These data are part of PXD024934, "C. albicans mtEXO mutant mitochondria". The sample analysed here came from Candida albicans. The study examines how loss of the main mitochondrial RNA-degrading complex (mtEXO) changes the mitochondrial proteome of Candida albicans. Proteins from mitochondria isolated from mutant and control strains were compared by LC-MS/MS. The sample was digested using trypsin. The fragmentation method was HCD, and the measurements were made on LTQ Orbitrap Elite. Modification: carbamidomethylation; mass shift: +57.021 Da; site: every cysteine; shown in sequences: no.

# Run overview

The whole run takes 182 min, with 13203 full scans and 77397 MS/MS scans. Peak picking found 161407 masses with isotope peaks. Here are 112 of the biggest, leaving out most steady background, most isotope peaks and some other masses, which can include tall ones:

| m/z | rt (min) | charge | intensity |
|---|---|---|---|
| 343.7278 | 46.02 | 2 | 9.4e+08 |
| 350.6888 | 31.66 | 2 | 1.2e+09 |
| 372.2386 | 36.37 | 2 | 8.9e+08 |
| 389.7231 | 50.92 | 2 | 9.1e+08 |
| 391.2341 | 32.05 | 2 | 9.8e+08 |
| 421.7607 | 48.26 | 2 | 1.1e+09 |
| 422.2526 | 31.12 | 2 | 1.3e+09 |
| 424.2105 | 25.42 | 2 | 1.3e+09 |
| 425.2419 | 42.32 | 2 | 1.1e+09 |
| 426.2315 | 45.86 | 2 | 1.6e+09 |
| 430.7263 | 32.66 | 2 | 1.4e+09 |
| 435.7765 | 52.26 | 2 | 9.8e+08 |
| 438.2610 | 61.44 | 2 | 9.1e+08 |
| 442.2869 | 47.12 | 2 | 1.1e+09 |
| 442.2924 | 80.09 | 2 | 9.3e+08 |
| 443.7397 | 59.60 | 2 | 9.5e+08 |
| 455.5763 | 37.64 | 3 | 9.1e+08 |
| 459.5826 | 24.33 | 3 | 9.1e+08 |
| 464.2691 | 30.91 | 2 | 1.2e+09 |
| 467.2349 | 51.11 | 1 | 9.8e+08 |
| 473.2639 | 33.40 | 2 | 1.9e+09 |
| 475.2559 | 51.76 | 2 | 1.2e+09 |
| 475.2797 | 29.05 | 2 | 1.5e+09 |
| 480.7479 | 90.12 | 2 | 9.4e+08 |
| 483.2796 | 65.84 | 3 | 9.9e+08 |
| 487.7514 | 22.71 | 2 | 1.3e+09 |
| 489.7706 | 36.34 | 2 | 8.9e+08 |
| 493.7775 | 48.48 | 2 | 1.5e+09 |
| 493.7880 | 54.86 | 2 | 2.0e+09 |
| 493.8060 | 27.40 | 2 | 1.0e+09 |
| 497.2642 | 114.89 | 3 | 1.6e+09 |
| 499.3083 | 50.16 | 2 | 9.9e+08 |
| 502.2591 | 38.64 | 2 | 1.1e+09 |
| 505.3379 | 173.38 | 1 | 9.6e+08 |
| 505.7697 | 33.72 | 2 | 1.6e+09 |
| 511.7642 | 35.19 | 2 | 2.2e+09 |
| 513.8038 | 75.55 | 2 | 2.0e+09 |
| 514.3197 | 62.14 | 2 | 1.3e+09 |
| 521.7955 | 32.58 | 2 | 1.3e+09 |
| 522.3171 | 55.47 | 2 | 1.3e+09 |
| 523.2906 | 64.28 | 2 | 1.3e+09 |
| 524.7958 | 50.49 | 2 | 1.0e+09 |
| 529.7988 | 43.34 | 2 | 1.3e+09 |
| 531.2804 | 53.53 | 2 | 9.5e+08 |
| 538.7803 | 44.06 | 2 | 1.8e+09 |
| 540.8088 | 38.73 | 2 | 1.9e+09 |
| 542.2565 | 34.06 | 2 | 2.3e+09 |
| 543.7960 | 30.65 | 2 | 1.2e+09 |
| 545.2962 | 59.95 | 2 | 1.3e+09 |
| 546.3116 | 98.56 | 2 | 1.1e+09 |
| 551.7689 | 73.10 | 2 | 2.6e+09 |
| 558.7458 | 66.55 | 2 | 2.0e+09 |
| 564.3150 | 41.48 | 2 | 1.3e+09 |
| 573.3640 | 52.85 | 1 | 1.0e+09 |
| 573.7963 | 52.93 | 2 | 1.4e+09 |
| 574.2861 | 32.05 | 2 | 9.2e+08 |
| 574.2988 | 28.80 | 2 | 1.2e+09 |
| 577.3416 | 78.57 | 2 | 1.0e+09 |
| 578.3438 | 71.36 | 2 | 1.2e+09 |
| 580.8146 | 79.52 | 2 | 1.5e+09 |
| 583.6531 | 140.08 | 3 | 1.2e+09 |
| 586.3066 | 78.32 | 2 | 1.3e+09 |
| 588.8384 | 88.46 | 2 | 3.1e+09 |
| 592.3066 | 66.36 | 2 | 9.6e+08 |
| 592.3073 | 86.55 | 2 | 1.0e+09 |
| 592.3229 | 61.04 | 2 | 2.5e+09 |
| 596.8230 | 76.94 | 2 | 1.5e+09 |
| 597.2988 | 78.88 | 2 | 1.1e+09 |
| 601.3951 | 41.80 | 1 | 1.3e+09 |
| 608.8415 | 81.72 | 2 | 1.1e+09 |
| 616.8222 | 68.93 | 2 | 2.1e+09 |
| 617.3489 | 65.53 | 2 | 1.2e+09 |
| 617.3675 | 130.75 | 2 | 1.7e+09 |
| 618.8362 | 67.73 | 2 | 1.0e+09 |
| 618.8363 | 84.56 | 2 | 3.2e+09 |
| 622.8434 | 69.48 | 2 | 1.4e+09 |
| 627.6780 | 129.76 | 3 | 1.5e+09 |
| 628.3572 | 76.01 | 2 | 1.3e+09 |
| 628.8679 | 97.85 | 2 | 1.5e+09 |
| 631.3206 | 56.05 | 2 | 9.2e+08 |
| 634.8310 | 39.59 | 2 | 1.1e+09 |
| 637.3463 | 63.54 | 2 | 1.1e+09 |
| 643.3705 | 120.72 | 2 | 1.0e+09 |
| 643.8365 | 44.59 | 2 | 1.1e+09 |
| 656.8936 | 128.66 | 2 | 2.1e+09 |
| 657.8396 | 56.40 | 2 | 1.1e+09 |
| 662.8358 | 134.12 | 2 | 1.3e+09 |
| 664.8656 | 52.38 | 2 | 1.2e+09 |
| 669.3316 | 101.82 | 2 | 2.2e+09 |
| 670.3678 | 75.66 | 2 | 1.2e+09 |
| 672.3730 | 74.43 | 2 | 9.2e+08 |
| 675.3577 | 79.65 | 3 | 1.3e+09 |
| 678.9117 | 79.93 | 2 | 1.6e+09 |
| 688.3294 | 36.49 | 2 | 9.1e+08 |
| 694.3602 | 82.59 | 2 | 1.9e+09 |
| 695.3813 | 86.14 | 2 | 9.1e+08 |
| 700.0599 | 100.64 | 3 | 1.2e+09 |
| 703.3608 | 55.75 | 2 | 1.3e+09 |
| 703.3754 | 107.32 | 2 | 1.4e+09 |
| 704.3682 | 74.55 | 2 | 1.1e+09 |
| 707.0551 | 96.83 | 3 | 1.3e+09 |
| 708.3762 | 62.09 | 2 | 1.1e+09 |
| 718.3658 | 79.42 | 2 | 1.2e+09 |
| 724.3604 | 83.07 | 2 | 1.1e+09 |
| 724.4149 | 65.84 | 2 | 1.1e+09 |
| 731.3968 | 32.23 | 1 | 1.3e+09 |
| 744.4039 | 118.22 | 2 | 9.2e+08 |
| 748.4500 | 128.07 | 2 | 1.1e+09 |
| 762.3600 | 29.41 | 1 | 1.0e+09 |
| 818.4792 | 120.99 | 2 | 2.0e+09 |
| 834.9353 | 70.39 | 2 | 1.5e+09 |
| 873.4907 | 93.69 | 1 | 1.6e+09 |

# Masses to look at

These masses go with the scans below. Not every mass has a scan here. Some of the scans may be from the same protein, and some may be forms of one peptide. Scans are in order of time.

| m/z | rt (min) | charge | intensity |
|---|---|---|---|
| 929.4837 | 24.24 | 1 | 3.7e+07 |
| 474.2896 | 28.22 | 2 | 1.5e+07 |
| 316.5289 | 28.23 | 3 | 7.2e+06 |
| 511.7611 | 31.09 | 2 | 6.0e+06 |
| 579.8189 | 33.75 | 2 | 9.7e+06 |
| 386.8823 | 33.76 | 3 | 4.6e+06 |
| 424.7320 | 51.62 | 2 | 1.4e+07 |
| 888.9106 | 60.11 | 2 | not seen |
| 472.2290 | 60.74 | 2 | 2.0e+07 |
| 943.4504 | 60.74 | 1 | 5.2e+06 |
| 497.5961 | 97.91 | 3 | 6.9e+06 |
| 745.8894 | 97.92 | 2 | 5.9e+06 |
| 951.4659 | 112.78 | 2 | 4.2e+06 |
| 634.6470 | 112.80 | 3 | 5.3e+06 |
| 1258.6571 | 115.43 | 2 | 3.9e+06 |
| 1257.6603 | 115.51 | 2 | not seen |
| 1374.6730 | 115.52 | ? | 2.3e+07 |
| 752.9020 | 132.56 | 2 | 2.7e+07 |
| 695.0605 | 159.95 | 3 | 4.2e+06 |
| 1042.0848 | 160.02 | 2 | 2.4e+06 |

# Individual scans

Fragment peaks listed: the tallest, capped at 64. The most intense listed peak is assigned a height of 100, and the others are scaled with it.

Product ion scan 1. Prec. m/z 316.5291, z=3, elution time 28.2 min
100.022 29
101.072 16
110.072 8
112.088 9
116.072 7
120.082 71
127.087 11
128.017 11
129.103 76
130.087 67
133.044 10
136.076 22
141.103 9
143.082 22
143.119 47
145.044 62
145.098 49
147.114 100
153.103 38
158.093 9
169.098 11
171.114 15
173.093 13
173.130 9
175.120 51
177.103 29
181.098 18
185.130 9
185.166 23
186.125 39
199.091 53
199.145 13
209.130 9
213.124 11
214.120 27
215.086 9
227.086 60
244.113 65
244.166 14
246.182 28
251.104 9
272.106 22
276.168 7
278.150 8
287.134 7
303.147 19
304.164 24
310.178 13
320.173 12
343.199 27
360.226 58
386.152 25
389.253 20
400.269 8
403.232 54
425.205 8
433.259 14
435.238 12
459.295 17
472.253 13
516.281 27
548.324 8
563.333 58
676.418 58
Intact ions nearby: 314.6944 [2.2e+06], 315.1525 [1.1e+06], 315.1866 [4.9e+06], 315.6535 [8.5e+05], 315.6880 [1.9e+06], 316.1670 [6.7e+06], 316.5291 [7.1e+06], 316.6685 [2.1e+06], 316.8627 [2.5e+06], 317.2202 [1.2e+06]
Peptide call: TAVLYRPK (99%)
From: Serine hydroxymethyltransferase, cytosolic (SHM2, O13426)
Labelled peaks: 112.088 [Imm-R-NH3] | 129.103 [y1-H2O] | 130.087 [y1-NH3] | 136.076 [Imm-Y] | 145.098 [a2] | 147.114 [y1] | 173.093 [b2] | 244.166 [y2] | 400.269 [y3] | 433.259 [int. LYR] | 563.333 [y4] | 676.418 [y5]

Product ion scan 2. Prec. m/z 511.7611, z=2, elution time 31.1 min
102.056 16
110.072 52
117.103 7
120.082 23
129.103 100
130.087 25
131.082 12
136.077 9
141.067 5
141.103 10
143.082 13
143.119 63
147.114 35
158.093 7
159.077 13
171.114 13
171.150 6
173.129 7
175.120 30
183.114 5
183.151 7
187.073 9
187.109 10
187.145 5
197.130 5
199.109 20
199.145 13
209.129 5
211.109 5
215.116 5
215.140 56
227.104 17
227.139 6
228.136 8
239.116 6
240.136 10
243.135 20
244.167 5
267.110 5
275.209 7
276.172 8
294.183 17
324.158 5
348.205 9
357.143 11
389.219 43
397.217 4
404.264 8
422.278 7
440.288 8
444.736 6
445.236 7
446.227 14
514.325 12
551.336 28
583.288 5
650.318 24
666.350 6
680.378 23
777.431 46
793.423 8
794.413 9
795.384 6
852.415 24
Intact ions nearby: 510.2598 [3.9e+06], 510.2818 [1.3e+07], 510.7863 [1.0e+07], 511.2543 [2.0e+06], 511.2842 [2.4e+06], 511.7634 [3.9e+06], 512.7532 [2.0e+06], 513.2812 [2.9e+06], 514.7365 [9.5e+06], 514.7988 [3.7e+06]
Peptide call: GLGEEDFKK (90%)
From: Serine hydroxymethyltransferase, cytosolic (SHM2, O13426)
Labelled peaks: 102.056 [Imm-E] | 120.082 [Imm-F] | 129.103 [y1-H2O] | 130.087 [y1-NH3] | 143.119 [a2] | 147.114 [y1] | 171.114 [b2] | 228.136 [b3] | 275.209 [y2] | 422.278 [y3] | 666.350 [y5] | 852.415 [y7]

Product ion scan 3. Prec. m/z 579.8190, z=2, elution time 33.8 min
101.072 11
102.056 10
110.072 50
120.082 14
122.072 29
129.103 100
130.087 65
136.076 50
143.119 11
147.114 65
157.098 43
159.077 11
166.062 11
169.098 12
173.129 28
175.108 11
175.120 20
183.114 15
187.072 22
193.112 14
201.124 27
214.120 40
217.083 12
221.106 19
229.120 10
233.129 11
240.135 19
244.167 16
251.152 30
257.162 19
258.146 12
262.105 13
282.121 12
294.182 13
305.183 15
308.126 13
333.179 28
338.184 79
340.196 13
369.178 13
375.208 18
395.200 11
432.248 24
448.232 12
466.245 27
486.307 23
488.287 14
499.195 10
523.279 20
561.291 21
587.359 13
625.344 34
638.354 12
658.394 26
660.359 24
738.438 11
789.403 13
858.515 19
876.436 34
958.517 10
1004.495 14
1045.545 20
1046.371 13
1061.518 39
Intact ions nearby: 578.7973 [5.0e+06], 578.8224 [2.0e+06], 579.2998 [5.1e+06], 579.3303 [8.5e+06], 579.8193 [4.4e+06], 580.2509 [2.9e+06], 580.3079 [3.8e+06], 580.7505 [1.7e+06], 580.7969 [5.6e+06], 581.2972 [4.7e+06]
Peptide call: ISGYIHNNLK (99%)
From: Flavohemoprotein (YHB1, Q59MV9)
Labelled peaks: 110.072 [Imm-H] | 129.103 [y1-H2O] | 130.087 [y1-NH3] | 136.076 [Imm-Y] | 147.114 [y1] | 173.129 [a2] | 183.114 [b2-H2O] | 201.124 [b2] | 240.135 [b3-H2O] | 258.146 [b3] | 308.126 [int. SGY] | 488.287 [y4] | 523.279 [y9++] | 625.344 [y5] | 738.438 [y6] | 958.517 [y8] | 1045.545 [y9]

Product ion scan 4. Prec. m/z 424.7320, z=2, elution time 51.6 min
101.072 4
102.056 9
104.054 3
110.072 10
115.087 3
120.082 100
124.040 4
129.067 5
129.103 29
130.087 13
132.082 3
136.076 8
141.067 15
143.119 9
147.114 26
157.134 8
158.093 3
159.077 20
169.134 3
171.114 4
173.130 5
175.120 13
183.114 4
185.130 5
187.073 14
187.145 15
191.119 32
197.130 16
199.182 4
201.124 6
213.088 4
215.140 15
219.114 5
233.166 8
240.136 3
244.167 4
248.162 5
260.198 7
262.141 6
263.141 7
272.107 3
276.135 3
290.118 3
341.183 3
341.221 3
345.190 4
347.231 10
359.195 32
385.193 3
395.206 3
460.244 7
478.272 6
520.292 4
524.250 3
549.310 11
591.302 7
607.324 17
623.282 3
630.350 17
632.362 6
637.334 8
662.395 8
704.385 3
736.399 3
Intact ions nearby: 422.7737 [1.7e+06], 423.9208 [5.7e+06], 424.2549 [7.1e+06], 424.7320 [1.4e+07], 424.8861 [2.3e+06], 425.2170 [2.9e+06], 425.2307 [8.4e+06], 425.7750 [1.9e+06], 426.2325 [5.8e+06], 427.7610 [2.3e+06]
Peptide call: AFGLTPDK (90%)
From: Serine hydroxymethyltransferase, cytosolic (SHM2, O13426)
Labelled peaks: 120.082 [Imm-F] | 129.103 [y1-H2O] | 130.087 [y1-NH3] | 147.114 [y1] | 191.119 [a2] | 219.114 [b2] | 262.141 [y2] | 276.135 [b3] | 341.183 [y3-H2O] | 359.195 [y3] | 460.244 [y4] | 630.350 [y6]

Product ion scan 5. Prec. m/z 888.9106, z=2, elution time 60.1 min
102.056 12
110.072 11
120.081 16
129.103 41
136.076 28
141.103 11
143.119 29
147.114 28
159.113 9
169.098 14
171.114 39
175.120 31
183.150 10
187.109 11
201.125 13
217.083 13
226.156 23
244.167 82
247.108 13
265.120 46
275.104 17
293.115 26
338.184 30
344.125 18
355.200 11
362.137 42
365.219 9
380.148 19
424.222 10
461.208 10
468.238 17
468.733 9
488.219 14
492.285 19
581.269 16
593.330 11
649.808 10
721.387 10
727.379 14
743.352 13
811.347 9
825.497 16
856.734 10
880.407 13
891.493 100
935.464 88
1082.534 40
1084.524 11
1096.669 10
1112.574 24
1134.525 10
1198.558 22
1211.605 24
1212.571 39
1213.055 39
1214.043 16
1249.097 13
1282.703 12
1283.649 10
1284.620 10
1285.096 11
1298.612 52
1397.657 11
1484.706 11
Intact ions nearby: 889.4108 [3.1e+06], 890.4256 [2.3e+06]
Peptide call: EYSVSEFPKENEYR (99%)
From: Flavohemoprotein (YHB1, Q59MV9)
Labelled peaks: 102.056 [a1] | 120.081 [Imm-F] | 136.076 [Imm-Y] | 175.120 [y1] | 265.120 [a2] | 275.104 [b2-H2O] | 293.115 [b2] | 338.184 [y2] | 355.200 [int. PKE] | 362.137 [b3-H2O] | 380.148 [b3] | 461.208 [b4-H2O] | 468.238 [y7++] | 581.269 [y4] | 649.808 [y10++] | 880.407 [precursor-NH3++] | 935.464 [y7] | 1082.534 [y8] | 1298.612 [y10] | 1484.706 [y12]

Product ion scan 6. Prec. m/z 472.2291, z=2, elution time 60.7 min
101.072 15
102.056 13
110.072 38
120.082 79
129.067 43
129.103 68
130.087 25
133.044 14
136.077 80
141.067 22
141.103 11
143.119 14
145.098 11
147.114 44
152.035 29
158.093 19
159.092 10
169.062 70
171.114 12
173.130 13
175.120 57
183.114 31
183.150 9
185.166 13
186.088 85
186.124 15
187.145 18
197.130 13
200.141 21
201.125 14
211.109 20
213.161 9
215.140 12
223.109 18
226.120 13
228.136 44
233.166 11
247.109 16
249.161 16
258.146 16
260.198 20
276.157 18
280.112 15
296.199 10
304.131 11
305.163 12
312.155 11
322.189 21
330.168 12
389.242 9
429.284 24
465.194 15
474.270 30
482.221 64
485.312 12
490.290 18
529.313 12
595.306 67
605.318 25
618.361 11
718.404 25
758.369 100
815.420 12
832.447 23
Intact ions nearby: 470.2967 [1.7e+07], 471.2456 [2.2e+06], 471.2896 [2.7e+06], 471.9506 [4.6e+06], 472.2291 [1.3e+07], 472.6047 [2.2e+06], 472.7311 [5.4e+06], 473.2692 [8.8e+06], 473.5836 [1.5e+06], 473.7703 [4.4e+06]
Peptide call: GQYLCFR (99%)
From: Flavohemoprotein (YHB1, Q59MV9)
Labelled peaks: 101.072 [Imm-Q] | 120.082 [Imm-F] | 133.044 [Imm-C(cam)] | 136.077 [Imm-Y] | 158.093 [a2] | 169.062 [b2-NH3] | 175.120 [y1] | 186.088 [b2] | 305.163 [y2-NH3] | 322.189 [y2] | 465.194 [y3-NH3] | 482.221 [y3] | 595.306 [y4] | 758.369 [y5]

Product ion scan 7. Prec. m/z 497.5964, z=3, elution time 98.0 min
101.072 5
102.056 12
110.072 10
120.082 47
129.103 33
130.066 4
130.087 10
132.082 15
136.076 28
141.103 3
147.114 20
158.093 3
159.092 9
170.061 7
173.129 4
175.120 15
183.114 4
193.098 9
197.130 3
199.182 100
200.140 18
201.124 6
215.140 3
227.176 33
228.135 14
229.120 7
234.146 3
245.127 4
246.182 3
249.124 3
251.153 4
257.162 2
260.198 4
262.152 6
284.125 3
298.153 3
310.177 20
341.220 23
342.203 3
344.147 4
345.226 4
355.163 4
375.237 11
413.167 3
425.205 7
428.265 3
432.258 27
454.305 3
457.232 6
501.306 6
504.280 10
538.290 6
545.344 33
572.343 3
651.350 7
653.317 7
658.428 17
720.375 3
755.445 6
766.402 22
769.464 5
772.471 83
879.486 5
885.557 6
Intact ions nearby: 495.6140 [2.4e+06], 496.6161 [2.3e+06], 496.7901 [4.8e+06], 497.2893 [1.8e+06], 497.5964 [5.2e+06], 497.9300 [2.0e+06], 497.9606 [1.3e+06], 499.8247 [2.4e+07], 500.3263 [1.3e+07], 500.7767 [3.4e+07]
Peptide call: WKLPGEEFEISR (90%)
From: Flavohemoprotein (YHB1, Q59MV9)
Labelled peaks: 102.056 [Imm-E] | 120.082 [Imm-F] | 158.093 [b2++] | 159.092 [Imm-W] | 175.120 [y1] | 245.127 [y2-NH3] | 262.152 [y2] | 298.153 [b2-NH3] | 375.237 [y3] | 428.265 [b3] | 504.280 [y4] | 651.350 [y5]
Probably co-isolated: LLLDIDYK (2+), giving 147.114 [y1] | 227.176 [b2] | 310.177 [y2] | 425.205 [y3] | 538.290 [y4] | 653.317 [y5] | 766.402 [y6] | 879.486 [y7]

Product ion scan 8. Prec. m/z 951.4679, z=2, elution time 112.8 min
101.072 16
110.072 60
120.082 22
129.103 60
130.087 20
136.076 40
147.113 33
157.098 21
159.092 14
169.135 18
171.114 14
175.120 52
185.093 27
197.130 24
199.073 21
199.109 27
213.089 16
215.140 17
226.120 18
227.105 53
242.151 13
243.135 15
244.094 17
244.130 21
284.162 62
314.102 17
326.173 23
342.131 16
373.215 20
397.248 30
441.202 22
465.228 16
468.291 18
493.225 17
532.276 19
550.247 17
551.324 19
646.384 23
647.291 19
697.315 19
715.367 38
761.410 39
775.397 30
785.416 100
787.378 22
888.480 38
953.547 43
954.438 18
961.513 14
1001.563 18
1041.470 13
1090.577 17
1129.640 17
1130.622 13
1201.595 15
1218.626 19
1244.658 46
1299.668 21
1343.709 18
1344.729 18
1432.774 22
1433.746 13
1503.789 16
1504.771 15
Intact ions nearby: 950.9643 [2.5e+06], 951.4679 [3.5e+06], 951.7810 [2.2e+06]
Peptide call: DTDPEVDQIIKDEIDR as its M+1 isotope (99%)
From: Serine hydroxymethyltransferase, cytosolic (SHM2, O13426)
Labelled peaks: 101.072 [Imm-Q] | 175.120 [y1] | 199.073 [b2-H2O] | 314.102 [b3-H2O] | 326.173 [int. PEV] | 342.131 [int. DPE] | 441.202 [int. DPEV] | 532.276 [y4] | 647.291 [y5] | 775.397 [y6] | 785.416 [y13++] | 888.480 [y7] | 1001.563 [y8] | 1129.640 [y9] | 1244.658 [y10] | 1343.709 [y11]

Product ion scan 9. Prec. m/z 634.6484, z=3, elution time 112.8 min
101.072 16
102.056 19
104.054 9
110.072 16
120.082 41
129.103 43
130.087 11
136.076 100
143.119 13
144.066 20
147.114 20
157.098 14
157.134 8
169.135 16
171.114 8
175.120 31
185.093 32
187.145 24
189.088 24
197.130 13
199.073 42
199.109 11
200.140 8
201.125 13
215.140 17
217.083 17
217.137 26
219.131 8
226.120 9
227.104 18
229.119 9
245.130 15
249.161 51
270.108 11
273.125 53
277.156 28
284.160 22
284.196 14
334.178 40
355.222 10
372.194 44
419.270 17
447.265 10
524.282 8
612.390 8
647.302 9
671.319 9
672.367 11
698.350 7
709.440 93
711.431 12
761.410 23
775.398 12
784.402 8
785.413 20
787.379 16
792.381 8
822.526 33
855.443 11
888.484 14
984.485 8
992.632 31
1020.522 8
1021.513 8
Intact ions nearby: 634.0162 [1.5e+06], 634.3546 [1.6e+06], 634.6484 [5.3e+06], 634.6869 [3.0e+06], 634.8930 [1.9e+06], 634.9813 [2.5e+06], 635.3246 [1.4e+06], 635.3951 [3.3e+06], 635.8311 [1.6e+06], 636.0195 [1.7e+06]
Peptide call: DTDPEVDQIIKDEIDR as its M+1 isotope (90%)
From: Serine hydroxymethyltransferase, cytosolic (SHM2, O13426)
Labelled peaks: 101.072 [Imm-Q] | 102.056 [Imm-E] | 175.120 [y1] | 189.088 [a2] | 199.073 [b2-H2O] | 217.083 [b2] | 647.302 [y5] | 672.367 [y11++] | 775.398 [y6] | 785.413 [y13++] | 888.484 [y7]

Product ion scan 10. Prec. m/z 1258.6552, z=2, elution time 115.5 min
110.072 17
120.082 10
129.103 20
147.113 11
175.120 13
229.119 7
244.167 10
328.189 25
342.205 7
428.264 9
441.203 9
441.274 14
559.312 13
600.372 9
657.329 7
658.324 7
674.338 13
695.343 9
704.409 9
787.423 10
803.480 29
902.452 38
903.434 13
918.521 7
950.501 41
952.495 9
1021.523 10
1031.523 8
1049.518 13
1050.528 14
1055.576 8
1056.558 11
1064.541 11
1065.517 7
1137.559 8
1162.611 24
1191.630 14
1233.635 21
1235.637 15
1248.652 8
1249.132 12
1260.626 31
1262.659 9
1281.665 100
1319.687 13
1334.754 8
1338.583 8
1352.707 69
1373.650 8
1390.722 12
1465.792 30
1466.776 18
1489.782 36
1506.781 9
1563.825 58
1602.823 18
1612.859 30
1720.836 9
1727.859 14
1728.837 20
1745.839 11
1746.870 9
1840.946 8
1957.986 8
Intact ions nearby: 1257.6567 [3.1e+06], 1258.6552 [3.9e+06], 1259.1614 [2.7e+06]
Peptide call: KLTTDDLDFIAPEHDVYLVGPR as its M+2 isotope (99%)
From: Flavohemoprotein (YHB1, Q59MV9)
Labelled peaks: 110.072 [Imm-H] | 120.082 [Imm-F] | 175.120 [y1] | 229.119 [int. DL] | 428.264 [y4] | 559.312 [b5] | 657.329 [b12-NH3++] | 674.338 [b6] | 704.409 [y6] | 787.423 [b7] | 803.480 [y7] | 902.452 [b8] | 918.521 [y8] | 1021.523 [a9] | 1031.523 [b9-H2O] | 1049.518 [b9] | 1050.528 [b9 isotope] | 1055.576 [y9] | 1162.611 [b10] | 1233.635 [b11] | 1248.652 [precursor-H2O++] | 1249.132 [precursor-NH3++] | 1281.665 [y11] | 1352.707 [y12] | 1465.792 [y13] | 1612.859 [y14] | 1727.859 [y15] | 1840.946 [y16]

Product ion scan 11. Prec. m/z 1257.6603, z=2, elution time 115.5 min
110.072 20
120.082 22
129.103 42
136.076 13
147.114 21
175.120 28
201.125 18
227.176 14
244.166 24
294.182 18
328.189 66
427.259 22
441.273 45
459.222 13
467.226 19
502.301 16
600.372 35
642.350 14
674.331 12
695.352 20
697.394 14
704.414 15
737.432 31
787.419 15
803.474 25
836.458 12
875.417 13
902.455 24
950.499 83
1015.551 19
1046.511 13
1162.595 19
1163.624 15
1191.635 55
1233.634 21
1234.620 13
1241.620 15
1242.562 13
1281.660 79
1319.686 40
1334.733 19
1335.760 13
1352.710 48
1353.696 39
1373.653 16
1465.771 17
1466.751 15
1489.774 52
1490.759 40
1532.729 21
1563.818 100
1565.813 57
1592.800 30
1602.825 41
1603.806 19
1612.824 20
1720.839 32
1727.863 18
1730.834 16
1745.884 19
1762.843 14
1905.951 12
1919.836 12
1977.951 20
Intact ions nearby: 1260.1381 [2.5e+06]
Peptide call: KLTTDDLDFIAPEHDVYLVGPR (90%)
From: Flavohemoprotein (YHB1, Q59MV9)
Labelled peaks: 110.072 [Imm-H] | 120.082 [Imm-F] | 136.076 [Imm-Y] | 175.120 [y1] | 427.259 [b4-NH3] | 674.331 [b6] | 704.414 [y6] | 787.419 [b7] | 803.474 [y7] | 902.455 [b8] | 1162.595 [b10] | 1233.634 [b11] | 1281.660 [y11] | 1352.710 [y12] | 1465.771 [y13] | 1612.824 [y14] | 1727.863 [y15]

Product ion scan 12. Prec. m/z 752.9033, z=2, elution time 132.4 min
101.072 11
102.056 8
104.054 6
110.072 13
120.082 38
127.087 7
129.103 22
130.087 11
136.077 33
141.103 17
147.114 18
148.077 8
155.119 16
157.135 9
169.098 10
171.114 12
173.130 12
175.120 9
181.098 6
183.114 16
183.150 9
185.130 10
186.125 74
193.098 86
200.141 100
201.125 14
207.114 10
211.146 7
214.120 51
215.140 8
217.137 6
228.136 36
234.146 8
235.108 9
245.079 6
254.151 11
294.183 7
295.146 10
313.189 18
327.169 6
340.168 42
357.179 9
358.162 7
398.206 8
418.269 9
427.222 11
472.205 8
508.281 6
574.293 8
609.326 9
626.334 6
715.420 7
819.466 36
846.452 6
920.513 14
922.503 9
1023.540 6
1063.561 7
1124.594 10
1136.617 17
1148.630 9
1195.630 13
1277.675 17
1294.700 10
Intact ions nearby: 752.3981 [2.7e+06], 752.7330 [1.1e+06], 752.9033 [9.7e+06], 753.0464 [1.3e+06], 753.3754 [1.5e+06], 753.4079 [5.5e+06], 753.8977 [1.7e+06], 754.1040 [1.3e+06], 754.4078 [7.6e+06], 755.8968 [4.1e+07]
Peptide call: NIEDLTPLTDFVK (99%)
From: Flavohemoprotein (YHB1, Q59MV9)
Labelled peaks: 102.056 [Imm-E] | 120.082 [Imm-F] | 129.103 [y1-H2O] | 130.087 [y1-NH3] | 147.114 [y1] | 200.141 [a2] | 228.136 [b2] | 357.179 [b3] | 358.162 [int. IED] | 427.222 [int. DLTP] | 472.205 [b4] | 508.281 [y4] | 574.293 [int. PLTDF] | 609.326 [y5] | 819.466 [y7] | 920.513 [y8] | 1148.630 [y10] | 1277.675 [y11]

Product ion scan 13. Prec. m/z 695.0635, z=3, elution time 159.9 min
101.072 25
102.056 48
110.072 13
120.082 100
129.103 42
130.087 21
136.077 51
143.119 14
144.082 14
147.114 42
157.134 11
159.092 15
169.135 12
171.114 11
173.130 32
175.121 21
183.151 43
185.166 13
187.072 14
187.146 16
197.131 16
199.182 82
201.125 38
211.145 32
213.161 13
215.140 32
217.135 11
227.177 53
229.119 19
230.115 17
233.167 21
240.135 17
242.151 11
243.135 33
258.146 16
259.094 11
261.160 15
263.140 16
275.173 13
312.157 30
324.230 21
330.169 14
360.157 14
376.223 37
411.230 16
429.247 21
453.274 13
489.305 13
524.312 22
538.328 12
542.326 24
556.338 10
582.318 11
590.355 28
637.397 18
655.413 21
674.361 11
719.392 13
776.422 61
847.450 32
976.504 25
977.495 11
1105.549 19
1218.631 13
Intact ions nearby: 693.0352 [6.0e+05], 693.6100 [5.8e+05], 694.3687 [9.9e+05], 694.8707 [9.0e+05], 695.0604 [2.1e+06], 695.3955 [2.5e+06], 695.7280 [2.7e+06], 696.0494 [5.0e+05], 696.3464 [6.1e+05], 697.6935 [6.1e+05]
Peptide call: IILDTVPILEEAGETLTQK (90%)
From: Flavohemoprotein (YHB1, Q59MV9)
Labelled peaks: 101.072 [Imm-Q] | 102.056 [Imm-E] | 129.103 [y1-H2O] | 130.087 [y1-NH3] | 147.114 [y1] | 199.182 [a2] | 227.177 [b2] | 258.146 [y2-NH3] | 275.173 [y2] | 312.157 [int. LDT-H2O] | 324.230 [int. PIL] | 330.169 [int. LDT] | 376.223 [y3] | 453.274 [int. PILE] | 489.305 [y4] | 538.328 [b5-H2O] | 556.338 [b5] | 582.318 [int. PILEE] | 590.355 [y5] | 637.397 [b6-H2O] | 655.413 [b6] | 719.392 [y6] | 776.422 [y7] | 847.450 [y8] | 976.504 [y9] | 1105.549 [y10] | 1218.631 [y11]

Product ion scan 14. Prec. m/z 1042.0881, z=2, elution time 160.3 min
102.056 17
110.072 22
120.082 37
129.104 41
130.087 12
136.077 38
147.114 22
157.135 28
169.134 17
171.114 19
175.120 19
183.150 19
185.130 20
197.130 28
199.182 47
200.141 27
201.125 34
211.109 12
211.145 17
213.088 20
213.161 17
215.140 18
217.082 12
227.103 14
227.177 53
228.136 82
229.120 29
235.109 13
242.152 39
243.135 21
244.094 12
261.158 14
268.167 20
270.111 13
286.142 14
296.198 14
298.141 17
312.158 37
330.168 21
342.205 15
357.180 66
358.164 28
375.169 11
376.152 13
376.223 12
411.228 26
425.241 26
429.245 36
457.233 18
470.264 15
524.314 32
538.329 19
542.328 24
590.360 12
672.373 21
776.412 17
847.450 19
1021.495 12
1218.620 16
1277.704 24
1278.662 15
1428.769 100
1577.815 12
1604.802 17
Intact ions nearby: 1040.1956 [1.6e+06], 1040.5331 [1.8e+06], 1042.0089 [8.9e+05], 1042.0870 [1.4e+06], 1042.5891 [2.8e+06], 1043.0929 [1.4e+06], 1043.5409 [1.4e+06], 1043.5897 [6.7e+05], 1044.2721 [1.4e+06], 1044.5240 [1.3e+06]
Same neutral mass as scan 13, in a different charge state and at about the same time. Shared peaks include that scan's b2, y1, y3, y5, y7, y8 and y11.
Peptide call: IILDTVPILEEAGETLTQK (90%)
From: Flavohemoprotein (YHB1, Q59MV9)
Labelled peaks: 102.056 [Imm-E] | 129.104 [y1-H2O] | 130.087 [y1-NH3] | 147.114 [y1] | 199.182 [a2] | 227.177 [b2] | 312.158 [int. LDT-H2O] | 330.168 [int. LDT] | 342.205 [int. ILD] | 376.223 [y3] | 538.329 [b5-H2O] | 590.360 [y5] | 776.412 [y7] | 847.450 [y8] | 1218.620 [y11] | 1428.769 [y13]

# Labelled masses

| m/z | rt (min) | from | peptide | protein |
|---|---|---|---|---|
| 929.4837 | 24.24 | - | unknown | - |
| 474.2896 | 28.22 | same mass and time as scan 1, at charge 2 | TAVLYRPK | SHM2 |
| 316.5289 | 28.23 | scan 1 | TAVLYRPK | SHM2 |
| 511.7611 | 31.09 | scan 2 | GLGEEDFKK | SHM2 |
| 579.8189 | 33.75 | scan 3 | ISGYIHNNLK | YHB1 |
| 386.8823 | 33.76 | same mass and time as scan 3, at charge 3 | ISGYIHNNLK | YHB1 |
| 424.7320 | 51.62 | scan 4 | AFGLTPDK | SHM2 |
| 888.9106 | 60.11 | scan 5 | EYSVSEFPKENEYR | YHB1 |
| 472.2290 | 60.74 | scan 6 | GQYLCFR | YHB1 |
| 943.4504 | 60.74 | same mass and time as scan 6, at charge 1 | GQYLCFR | YHB1 |
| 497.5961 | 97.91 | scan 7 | WKLPGEEFEISR | YHB1 |
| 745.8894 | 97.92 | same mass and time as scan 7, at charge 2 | WKLPGEEFEISR | YHB1 |
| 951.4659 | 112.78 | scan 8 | DTDPEVDQIIKDEIDR as its M+1 isotope | SHM2 |
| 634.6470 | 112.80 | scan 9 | DTDPEVDQIIKDEIDR as its M+1 isotope | SHM2 |
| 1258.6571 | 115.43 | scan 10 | KLTTDDLDFIAPEHDVYLVGPR as its M+2 isotope | YHB1 |
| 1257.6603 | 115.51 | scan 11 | KLTTDDLDFIAPEHDVYLVGPR | YHB1 |
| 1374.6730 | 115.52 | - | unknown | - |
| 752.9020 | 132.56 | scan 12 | NIEDLTPLTDFVK | YHB1 |
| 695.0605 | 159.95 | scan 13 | IILDTVPILEEAGETLTQK | YHB1 |
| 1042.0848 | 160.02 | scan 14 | IILDTVPILEEAGETLTQK | YHB1 |

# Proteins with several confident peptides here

- Scans 1, 2, 4, 8 and 9: 4 peptides of Serine hydroxymethyltransferase, cytosolic (SHM2, O13426). These scans cover residues 20-35, 95-102, 181-188 and 404-412 of its 470 residues.
- Scans 3, 5, 6, 7, 10, 11, 12, 13 and 14: 7 peptides of Flavohemoprotein (YHB1, Q59MV9). These scans cover residues 17-35, 75-87, 194-226, 237-246 and 350-371 of its 398 residues.